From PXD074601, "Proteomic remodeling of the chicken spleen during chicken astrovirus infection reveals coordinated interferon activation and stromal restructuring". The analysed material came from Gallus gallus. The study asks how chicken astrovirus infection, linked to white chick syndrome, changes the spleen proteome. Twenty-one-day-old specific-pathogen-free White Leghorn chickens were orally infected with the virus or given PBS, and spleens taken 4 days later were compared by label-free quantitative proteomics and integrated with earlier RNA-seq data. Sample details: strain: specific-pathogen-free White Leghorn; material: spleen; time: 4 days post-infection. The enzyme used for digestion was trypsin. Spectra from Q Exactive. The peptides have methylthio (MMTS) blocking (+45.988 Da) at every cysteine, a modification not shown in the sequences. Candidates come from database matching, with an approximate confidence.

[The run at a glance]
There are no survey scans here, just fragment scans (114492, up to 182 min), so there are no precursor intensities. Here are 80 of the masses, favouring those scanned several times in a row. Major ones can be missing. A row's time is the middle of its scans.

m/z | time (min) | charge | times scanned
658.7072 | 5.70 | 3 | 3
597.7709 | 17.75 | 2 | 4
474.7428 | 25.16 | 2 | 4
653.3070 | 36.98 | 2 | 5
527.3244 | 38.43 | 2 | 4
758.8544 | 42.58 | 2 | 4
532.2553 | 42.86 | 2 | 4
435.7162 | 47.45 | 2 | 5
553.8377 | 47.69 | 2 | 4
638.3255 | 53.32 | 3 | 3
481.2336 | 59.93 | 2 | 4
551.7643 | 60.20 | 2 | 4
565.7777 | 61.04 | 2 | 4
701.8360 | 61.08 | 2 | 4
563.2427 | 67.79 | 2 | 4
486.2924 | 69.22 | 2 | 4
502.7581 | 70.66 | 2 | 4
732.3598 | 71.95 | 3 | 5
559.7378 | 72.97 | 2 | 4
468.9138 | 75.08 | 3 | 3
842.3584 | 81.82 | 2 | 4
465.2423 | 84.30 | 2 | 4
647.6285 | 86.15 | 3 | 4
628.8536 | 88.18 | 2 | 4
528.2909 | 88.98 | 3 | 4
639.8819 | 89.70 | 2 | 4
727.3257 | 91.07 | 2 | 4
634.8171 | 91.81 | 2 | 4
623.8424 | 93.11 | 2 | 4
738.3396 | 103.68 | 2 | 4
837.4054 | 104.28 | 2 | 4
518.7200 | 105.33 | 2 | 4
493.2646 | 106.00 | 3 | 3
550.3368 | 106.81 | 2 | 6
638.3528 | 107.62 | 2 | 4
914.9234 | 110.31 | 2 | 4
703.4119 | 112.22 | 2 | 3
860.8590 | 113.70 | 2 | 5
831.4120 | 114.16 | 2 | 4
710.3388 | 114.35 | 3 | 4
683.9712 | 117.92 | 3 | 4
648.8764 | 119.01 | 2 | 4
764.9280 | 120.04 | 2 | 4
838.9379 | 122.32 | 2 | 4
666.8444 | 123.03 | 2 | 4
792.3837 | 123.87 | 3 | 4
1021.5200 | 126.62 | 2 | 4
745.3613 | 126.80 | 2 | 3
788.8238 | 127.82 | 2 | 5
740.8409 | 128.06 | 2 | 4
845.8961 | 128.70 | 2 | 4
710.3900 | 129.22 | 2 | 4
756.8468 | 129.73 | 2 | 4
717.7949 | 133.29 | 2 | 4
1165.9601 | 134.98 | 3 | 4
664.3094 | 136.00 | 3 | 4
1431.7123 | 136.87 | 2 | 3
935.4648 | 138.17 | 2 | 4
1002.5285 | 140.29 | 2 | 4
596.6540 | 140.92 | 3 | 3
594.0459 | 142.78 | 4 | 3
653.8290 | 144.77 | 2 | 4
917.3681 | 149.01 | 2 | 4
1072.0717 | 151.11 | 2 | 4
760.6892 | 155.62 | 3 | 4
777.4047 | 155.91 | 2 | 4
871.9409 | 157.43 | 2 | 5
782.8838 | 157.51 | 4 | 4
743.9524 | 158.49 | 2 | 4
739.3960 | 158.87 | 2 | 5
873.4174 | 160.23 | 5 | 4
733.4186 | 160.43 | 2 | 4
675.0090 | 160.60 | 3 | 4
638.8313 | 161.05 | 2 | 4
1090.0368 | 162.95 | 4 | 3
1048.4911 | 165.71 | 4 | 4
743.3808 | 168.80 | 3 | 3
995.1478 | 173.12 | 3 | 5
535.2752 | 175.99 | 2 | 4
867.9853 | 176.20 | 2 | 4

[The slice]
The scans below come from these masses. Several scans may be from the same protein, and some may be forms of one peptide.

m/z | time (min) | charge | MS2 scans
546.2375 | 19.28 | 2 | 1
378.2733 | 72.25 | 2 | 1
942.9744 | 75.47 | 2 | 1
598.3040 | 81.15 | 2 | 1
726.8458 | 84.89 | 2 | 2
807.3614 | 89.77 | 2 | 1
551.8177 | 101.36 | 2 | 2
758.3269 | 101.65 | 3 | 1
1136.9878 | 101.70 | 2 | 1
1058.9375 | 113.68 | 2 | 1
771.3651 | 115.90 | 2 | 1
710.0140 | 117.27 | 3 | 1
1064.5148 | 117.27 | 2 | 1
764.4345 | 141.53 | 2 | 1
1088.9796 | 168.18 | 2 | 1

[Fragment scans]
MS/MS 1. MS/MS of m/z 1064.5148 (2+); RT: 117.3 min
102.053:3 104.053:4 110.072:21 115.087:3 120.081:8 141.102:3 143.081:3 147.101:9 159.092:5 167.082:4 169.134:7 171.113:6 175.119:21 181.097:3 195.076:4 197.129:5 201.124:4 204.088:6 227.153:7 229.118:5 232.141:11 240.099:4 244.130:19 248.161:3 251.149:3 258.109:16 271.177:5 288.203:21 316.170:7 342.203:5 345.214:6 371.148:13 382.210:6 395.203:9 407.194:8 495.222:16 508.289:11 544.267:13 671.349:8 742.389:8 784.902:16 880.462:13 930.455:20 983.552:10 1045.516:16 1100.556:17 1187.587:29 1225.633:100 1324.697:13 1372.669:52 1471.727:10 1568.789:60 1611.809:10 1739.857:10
What each peak is: 175.119 y1 | 288.203 y2 | 880.462 y8 | 1225.633 y11 | 1324.697 y12 | 1611.809 y14 | 1739.857 y15 | 271.177 y2-NH3 | 102.053 a1 | 244.130 internal-VSG | 104.053 immonium M | 110.072 immonium H | 120.081 immonium F | 159.092 immonium W
Possible peptides:
* EMQQWTVPTFPVSGHDLR 85%

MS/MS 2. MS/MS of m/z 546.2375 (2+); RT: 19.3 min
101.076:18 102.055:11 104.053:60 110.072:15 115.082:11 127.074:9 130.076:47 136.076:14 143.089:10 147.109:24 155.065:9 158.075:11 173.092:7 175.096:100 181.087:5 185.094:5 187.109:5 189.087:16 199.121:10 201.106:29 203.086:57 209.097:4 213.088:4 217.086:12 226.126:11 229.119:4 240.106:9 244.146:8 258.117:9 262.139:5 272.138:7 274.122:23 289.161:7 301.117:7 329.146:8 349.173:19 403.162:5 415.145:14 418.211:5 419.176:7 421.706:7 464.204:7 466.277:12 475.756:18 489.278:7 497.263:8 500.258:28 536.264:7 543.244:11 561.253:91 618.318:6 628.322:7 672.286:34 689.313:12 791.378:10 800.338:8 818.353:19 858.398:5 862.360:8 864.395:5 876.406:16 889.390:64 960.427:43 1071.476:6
What each peak is: 262.139 y2 | 349.173 y3 | 464.204 y4 | 561.253 y5 | 689.313 y6 | 818.353 y7 | 889.390 y8 | 960.427 y9 | 203.086 b2 | 274.122 b3 | 403.162 b4 | 543.244 y5-H2O | 672.286 y6-NH3 | 800.338 y7-H2O | 185.094 internal-PD-CO | 213.088 internal-PD | 329.146 internal-AEQ | 415.145 internal-PDSD | 102.055 immonium E | 104.053 immonium M
Possible peptides:
* MAAEQPDSDK 99%

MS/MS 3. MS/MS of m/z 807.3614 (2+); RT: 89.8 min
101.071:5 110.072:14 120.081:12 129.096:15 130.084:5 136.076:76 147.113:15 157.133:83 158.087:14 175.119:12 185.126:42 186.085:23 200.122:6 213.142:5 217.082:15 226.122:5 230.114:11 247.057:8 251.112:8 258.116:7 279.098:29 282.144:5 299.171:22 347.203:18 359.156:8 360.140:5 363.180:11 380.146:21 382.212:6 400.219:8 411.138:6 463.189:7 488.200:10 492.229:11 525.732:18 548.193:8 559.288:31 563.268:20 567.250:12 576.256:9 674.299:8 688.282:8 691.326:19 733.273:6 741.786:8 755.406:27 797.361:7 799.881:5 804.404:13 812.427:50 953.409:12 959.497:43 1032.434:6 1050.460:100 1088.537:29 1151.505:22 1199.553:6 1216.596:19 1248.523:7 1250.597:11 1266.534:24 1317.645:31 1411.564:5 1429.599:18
What each peak is: 147.113 y1 | 492.229 y4 | 563.268 y5 | 691.326 y6 | 804.404 y7 | 953.409 y8 | 1050.460 y9 | 525.732 y9++ | 1151.505 y10 | 576.256 y10++ | 1266.534 y11 | 1429.599 y12 | 185.126 b2 | 130.084 y1-NH3 | 674.299 y6-NH3 | 567.250 y10-H2O++ | 1248.523 y11-H2O | 157.133 a2 | 217.082 internal-DT | 247.057 internal-PC | 279.098 internal-YD | 360.140 internal-PCI | 380.146 internal-YDT | 488.200 internal-PCIQ | 688.282 internal-PCIQAE | 101.071 immonium Q | 136.076 immonium Y
Possible peptides:
* AIYDTPCIQAESEK 99%

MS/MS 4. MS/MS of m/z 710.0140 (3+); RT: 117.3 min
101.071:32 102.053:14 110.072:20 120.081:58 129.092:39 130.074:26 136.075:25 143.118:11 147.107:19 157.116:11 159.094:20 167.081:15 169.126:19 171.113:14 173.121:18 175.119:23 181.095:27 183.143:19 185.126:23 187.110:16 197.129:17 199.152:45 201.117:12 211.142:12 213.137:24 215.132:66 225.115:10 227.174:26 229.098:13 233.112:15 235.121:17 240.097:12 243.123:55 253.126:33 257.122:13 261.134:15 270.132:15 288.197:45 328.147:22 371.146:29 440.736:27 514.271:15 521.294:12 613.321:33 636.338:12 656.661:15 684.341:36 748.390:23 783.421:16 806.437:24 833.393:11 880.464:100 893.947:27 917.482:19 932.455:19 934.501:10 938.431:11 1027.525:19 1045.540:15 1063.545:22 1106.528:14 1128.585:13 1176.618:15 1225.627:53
Same neutral mass as scan 1, in a different charge state and at about the same time. The peaks in common include scan 1's y1, y8 and y11.
What each peak is: 175.119 y1 | 684.341 y6 | 783.421 y7 | 880.464 y8 | 440.736 y8++ | 1027.525 y9 | 514.271 y9++ | 1128.585 y10 | 1225.627 y11 | 613.321 y11++ | 101.071 immonium Q | 110.072 immonium H | 120.081 immonium F | 159.094 immonium W
Possible peptides:
* EMQQWTVPTFPVSGHDLR 90%

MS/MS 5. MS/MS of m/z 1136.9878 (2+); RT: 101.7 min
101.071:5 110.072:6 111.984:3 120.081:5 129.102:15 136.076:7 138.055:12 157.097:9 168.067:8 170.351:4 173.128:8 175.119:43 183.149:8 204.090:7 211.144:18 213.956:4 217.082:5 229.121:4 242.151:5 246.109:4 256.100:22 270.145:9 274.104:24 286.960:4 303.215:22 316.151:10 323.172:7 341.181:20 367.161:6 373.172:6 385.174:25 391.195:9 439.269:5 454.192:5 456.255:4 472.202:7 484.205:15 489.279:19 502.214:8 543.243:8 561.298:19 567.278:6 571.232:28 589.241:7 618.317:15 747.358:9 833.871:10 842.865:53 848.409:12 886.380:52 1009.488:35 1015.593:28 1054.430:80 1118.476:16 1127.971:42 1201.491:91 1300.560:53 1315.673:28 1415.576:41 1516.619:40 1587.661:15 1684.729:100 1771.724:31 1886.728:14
What each peak is: 175.119 y1 | 303.215 y2 | 489.279 y4 | 618.317 y5 | 747.358 y6 | 848.409 y7 | 1054.430 y9 | 1201.491 y10 | 1300.560 y11 | 1415.576 y12 | 1516.619 y13 | 1587.661 y14 | 1684.729 y15 | 842.865 y15++ | 886.380 y16++ | 274.104 b3 | 502.214 b5 | 589.241 b6 | 833.871 y15-H2O++ | 484.205 b5-H2O | 571.232 b6-H2O | 246.109 a3 | 1127.971 precursor-H2O++ | 217.082 internal-TD | 270.145 internal-PAT | 316.151 internal-SLD | 373.172 internal-GSLD | 120.081 immonium F
Possible peptides:
* EGSLDSPATDVFGCTEEGEKR 99%

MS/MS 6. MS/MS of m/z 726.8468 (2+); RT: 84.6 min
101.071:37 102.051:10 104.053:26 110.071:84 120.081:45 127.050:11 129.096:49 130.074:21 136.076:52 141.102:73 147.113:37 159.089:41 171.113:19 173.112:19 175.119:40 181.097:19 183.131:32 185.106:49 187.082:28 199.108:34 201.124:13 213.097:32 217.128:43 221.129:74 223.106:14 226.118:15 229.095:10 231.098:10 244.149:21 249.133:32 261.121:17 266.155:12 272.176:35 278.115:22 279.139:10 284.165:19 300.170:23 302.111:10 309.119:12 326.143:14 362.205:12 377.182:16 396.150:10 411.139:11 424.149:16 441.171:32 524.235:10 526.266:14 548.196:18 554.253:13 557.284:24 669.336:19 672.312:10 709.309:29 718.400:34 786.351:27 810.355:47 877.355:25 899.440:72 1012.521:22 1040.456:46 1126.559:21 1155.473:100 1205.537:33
What each peak is: 147.113 y1 | 557.284 y4 | 672.312 y5 | 786.351 y6 | 899.440 y7 | 1012.521 y8 | 1126.559 y9 | 669.336 y11++ | 441.171 b4 | 554.253 b5 | 309.119 b3-H2O | 424.149 b4-NH3 | 526.266 a5 | 110.071 immonium H | 159.089 immonium W
Possible peptides:
* DPNNILNDWSHK 99%
Probably co-isolated: LWDTETGQCISR/2 at m/z 727.82, with 175.119 y1 | 300.170 b2 | 524.235 y4 | 709.309 y6 | 810.355 y7 | 1040.456 y9 | 1155.473 y10

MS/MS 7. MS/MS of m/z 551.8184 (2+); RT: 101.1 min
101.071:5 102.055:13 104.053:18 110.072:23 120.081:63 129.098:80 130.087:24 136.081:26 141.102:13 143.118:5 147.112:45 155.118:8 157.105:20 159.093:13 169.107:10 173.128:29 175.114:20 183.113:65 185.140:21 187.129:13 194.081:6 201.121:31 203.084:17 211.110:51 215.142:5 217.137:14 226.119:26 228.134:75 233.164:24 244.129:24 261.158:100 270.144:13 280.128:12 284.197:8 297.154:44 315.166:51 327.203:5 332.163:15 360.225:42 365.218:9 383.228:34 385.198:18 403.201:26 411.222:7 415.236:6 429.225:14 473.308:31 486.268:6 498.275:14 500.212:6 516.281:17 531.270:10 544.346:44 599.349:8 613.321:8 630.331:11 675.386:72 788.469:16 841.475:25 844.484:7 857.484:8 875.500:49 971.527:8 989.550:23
What each peak is: 147.112 y1 | 261.158 y2 | 360.225 y3 | 473.308 y4 | 544.346 y5 | 675.386 y6 | 788.469 y7 | 875.500 y8 | 989.550 y9 | 228.134 b2 | 315.166 b3 | 630.331 b6 | 130.087 y1-NH3 | 244.129 y2-NH3 | 857.484 y8-H2O | 971.527 y9-H2O | 486.268 y9-H2O++ | 211.110 b2-NH3 | 297.154 b3-H2O | 411.222 b4-NH3 | 173.128 internal-SL-CO | 183.113 internal-SL-H2O | 201.121 internal-SL | 203.084 internal-MA | 284.197 internal-ALV | 327.203 internal-LVN | 332.163 internal-SLM | 403.201 internal-SLMA | 415.236 internal-MALV | 104.053 immonium M
Possible peptides:
* LNSLMALVNK 99%

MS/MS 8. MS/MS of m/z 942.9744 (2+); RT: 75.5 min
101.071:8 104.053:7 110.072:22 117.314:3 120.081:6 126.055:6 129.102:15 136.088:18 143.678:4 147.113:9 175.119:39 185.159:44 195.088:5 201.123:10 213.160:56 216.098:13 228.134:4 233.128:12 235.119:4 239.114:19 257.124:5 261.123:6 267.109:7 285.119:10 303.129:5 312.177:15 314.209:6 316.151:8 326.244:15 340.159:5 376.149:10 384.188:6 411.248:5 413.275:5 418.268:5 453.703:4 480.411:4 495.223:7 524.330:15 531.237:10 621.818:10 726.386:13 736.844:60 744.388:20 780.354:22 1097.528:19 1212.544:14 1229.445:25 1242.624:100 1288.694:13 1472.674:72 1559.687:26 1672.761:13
What each peak is: 175.119 y1 | 312.177 y2 | 411.248 y3 | 524.330 y4 | 726.386 y6 | 1097.528 y9 | 1212.544 y10 | 1472.674 y12 | 736.844 y12++ | 1559.687 y13 | 780.354 y13++ | 1672.761 y14 | 213.160 b2 | 326.244 b3 | 413.275 b4 | 201.123 internal-LS | 216.098 internal-QS | 233.128 internal-PY-CO | 261.123 internal-PY | 314.209 internal-ILS | 316.151 internal-SDL | 376.149 internal-PYD | 101.071 immonium Q | 110.072 immonium H
Possible peptides:
* VILSPYDNEQSDLVHR 99%

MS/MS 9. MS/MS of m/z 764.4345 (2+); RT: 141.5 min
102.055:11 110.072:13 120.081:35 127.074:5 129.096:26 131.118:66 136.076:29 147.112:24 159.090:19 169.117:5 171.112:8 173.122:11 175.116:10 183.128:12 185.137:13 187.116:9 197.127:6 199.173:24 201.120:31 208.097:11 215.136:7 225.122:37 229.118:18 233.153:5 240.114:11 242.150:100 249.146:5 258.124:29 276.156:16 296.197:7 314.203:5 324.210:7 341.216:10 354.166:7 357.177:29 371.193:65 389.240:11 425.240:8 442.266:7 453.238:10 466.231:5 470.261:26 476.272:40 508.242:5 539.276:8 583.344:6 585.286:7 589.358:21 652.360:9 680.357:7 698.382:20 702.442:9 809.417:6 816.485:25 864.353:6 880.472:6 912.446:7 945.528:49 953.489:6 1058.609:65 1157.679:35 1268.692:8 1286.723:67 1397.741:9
What each peak is: 147.112 y1 | 276.156 y2 | 389.240 y3 | 476.272 y4 | 589.358 y5 | 702.442 y6 | 816.485 y7 | 945.528 y8 | 1058.609 y9 | 1157.679 y10 | 1286.723 y11 | 242.150 b2 | 371.193 b3 | 470.261 b4 | 583.344 b5 | 1397.741 y12-NH3 | 225.122 b2-NH3 | 354.166 b3-NH3 | 453.238 b4-NH3 | 442.266 a4 | 229.118 internal-EV | 357.177 internal-QEV | 102.055 immonium E
Possible peptides:
* LQEVIENLLSLEK 99%

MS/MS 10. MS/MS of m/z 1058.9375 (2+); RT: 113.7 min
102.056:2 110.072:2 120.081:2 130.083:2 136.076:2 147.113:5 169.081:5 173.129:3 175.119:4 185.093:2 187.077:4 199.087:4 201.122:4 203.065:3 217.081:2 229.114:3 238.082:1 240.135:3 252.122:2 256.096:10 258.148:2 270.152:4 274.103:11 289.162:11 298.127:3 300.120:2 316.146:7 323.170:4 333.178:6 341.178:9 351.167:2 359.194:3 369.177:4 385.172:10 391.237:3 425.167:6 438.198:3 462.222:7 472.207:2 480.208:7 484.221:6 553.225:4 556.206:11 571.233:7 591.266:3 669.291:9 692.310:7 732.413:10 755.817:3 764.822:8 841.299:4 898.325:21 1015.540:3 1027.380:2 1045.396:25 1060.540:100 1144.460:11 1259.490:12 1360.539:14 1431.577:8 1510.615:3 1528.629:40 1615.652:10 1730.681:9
Relative to scan 5, this peptide measures about 156.10 Da lighter. The peaks in common include that scan's b3. Moved by the same mass: scan 5's y2 to 147.113 (y1 here), y4 to 333.178 (y3 here), y5 to 462.222 (y4 here), y6 to 591.266 (y5 here), y7 to 692.310 (y6 here).
What each peak is: 147.113 y1 | 333.178 y3 | 462.222 y4 | 591.266 y5 | 692.310 y6 | 841.299 y7 | 898.325 y8 | 1045.396 y9 | 1144.460 y10 | 1259.490 y11 | 1360.539 y12 | 1431.577 y13 | 1528.629 y14 | 764.822 y14++ | 1615.652 y15 | 1730.681 y16 | 274.103 b3 | 258.148 y2-H2O | 316.146 y3-NH3 | 1027.380 y9-H2O | 1510.615 y14-H2O | 755.817 y14-H2O++ | 256.096 b3-H2O | 369.177 b4-H2O | 571.233 b6-H2O | 102.056 a1 | 173.129 internal-SL-CO | 185.093 internal-SP | 201.122 internal-SL | 203.065 internal-DS | 217.081 internal-TD | 300.120 internal-DSP | 385.172 internal-PATD | 120.081 immonium F
Possible peptides:
* EGSLDSPATDVFGCTEEGEK 99%

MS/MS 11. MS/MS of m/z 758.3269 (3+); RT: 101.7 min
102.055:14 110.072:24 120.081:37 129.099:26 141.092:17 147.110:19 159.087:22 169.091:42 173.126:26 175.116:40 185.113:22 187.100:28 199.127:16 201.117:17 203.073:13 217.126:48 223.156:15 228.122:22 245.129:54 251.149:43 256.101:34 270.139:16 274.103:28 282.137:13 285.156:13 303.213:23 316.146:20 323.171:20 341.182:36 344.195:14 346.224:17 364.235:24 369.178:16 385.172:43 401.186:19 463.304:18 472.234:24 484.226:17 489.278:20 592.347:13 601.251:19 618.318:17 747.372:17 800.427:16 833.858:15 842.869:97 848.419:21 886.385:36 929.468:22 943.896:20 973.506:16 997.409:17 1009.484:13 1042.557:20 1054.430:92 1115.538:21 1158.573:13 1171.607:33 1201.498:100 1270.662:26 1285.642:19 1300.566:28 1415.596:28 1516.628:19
The same neutral mass as scan 5, in a different charge state and at about the same time. The peaks in common include that scan's y7, y9, y10, y11, y12, y13, y15++ and y16++.
What each peak is: 175.116 y1 | 303.213 y2 | 489.278 y4 | 618.318 y5 | 747.372 y6 | 848.419 y7 | 997.409 y8 | 1054.430 y9 | 1201.498 y10 | 601.251 y10++ | 1300.566 y11 | 1415.596 y12 | 1516.628 y13 | 842.869 y15++ | 886.385 y16++ | 943.896 y17++ | 274.103 b3 | 833.858 y15-H2O++ | 369.178 b4-H2O | 102.055 a1 | 385.172 internal-PATD | 120.081 immonium F
Possible peptides:
* EGSLDSPATDVFGCTEEGEKR 99%

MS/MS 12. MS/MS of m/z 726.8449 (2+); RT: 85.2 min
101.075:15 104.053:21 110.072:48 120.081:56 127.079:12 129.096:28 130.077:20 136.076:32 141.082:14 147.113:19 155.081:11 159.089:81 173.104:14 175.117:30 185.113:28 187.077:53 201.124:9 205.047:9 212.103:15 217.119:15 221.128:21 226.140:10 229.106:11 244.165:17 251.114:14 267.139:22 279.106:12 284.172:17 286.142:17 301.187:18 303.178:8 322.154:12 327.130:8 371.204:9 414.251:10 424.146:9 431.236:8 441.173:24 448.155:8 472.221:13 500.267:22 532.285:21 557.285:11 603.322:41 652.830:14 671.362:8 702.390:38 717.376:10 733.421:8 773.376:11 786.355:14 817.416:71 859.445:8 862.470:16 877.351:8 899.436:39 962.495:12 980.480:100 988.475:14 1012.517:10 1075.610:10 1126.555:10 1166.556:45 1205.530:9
The same precursor as scan 6. The peaks in common include that scan's b4, y1, y4, y6, y7, y8 and y9.
What each peak is: 147.113 y1 | 284.172 y2 | 371.204 y3 | 557.285 y4 | 786.355 y6 | 899.436 y7 | 1012.517 y8 | 1126.555 y9 | 327.130 b3 | 441.173 b4 | 424.146 b4-NH3 | 110.072 immonium H | 159.089 immonium W
Possible peptides:
* DPNNILNDWSHK 99%

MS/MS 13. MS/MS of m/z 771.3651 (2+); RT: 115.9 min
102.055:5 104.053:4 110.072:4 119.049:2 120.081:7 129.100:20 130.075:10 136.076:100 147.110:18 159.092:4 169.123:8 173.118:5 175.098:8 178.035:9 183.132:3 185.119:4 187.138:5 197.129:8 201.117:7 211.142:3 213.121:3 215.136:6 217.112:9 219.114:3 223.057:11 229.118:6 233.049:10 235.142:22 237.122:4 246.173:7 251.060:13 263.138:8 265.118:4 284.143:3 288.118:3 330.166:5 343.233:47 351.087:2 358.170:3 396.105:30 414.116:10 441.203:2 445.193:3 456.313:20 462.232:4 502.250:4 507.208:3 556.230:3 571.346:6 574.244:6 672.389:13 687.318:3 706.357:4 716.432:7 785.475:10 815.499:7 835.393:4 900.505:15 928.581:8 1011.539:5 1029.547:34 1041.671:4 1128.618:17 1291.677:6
What each peak is: 147.110 y1 | 343.233 y3 | 456.313 y4 | 571.346 y5 | 672.389 y6 | 785.475 y7 | 900.505 y8 | 1029.547 y9 | 1128.618 y10 | 1291.677 y11 | 414.116 b3 | 1011.539 y9-H2O | 396.105 b3-H2O | 223.057 a2 | 197.129 internal-PV | 211.142 internal-LP | 229.118 internal-VE | 235.142 internal-YV-CO | 237.122 internal-TY-CO | 263.138 internal-YV | 265.118 internal-TY | 330.166 internal-DIT | 445.193 internal-DITD | 507.208 internal-YVED | 102.055 immonium E | 136.076 immonium Y
Possible peptides:
* CTYVEDITDLPVK 99%

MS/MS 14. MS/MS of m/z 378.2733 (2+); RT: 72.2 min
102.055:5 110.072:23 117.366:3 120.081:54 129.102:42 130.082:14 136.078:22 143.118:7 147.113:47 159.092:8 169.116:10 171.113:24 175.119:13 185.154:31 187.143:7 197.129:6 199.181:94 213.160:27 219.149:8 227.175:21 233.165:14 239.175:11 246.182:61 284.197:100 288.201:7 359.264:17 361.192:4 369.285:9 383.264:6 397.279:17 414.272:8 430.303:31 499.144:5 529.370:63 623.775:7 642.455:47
What each peak is: 147.113 y1 | 246.182 y2 | 359.264 y3 | 430.303 y4 | 529.370 y5 | 642.455 y6 | 227.175 b2 | 397.279 b4 | 129.102 y1-H2O | 199.181 a2 | 369.285 a4 | 143.118 internal-VA-CO | 171.113 internal-VA | 213.160 internal-LV | 284.197 internal-LVA | 383.264 internal-VAIV
Possible peptides:
* ILVAIVK 98%

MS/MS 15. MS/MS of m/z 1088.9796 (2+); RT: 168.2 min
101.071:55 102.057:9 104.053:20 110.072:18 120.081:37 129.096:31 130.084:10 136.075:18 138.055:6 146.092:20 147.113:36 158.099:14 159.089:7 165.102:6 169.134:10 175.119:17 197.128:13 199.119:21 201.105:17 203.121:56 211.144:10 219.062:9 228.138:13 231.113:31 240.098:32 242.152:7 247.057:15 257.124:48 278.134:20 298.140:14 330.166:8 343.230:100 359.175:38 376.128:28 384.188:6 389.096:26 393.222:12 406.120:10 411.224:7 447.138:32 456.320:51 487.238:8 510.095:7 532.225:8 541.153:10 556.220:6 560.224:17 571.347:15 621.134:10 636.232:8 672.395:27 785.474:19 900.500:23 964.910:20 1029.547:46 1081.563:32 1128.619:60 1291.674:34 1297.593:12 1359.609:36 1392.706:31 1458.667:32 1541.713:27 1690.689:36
Compared with scan 13, the neutral mass is about 635.23 Da heavier. The peaks in common include scan 13's y4, y5, y6, y7, y8, y9, y10 and y11.
What each peak is: 147.113 y1 | 343.230 y3 | 456.320 y4 | 571.347 y5 | 672.395 y6 | 785.474 y7 | 900.500 y8 | 1029.547 y9 | 1128.619 y10 | 1291.674 y11 | 1392.706 y12 | 1541.713 y13 | 1690.689 y14 | 231.113 b2 | 359.175 b3 | 487.238 b4 | 636.232 b5 | 130.084 y1-NH3 | 964.910 y16-H2O++ | 203.121 a2 | 169.134 internal-PV-CO | 197.128 internal-PV | 211.144 internal-LP | 257.124 internal-QQ | 330.166 internal-DIT | 406.120 internal-QQC | 101.071 immonium Q | 104.053 immonium M | 136.075 immonium Y
Possible peptides:
* MVQQCCTYVEDITDLPVK 99%

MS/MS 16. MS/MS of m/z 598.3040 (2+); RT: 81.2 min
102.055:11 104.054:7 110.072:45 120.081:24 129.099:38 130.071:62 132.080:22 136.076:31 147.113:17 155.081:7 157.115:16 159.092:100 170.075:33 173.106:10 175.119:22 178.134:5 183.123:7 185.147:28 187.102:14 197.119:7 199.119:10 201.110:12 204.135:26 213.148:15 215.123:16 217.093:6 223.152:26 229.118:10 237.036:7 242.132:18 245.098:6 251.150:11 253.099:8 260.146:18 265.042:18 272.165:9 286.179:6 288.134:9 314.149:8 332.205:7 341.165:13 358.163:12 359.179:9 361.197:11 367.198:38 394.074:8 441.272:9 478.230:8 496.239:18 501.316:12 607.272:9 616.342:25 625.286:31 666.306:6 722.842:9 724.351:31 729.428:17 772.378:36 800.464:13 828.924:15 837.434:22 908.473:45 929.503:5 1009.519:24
What each peak is: 147.113 y1 | 204.135 y2 | 367.198 y3 | 496.239 y4 | 625.286 y5 | 724.351 y6 | 837.434 y7 | 908.473 y8 | 1009.519 y9 | 288.134 b2 | 478.230 y4-H2O | 607.272 y5-H2O | 341.165 b3-H2O | 358.163 internal-VEE | 102.055 immonium E | 136.076 immonium Y | 159.092 immonium W
Possible peptides:
* WTALVEEYGK 99%

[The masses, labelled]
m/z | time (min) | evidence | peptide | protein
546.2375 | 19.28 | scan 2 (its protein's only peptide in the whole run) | MAAEQPDSDK | PRUNE1 (rests on one peptide)
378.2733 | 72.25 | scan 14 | ILVAIVK | PSMD12
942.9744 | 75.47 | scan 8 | VILSPYDNEQSDLVHR | PSMD12
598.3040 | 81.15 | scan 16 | WTALVEEYGK | PSMD12
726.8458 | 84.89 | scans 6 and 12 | DPNNILNDWSHK | PSMD12
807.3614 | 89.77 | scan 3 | AIYDTPCIQAESEK | PSMD12
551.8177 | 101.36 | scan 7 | LNSLMALVNK | PSMD12
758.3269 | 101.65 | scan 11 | EGSLDSPATDVFGCTEEGEKR | PSMD12
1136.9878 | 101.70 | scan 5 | EGSLDSPATDVFGCTEEGEKR | PSMD12
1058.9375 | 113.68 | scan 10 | EGSLDSPATDVFGCTEEGEK | PSMD12
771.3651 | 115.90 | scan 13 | CTYVEDITDLPVK | PSMD12
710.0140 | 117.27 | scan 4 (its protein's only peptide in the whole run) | EMQQWTVPTFPVSGHDLR | TRNT1 (rests on one peptide)
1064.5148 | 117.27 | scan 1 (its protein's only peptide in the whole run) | EMQQWTVPTFPVSGHDLR | TRNT1 (rests on one peptide)
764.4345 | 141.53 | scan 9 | LQEVIENLLSLEK | PSMD12
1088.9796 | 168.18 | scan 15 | MVQQCCTYVEDITDLPVK | PSMD12

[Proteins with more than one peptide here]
- Scans 3, 5, 6, 7, 8, 9, 10, 11, 12, 13, 14, 15 and 16: 11 peptides of 26S proteasome non-ATPase regulatory subunit 12 (PSMD12, F1NPQ0). These scans cover residues 40-52, 66-72, 104-121, 249-262, 274-289, 317-326, 330-350 and 420-441 of its 456 residues.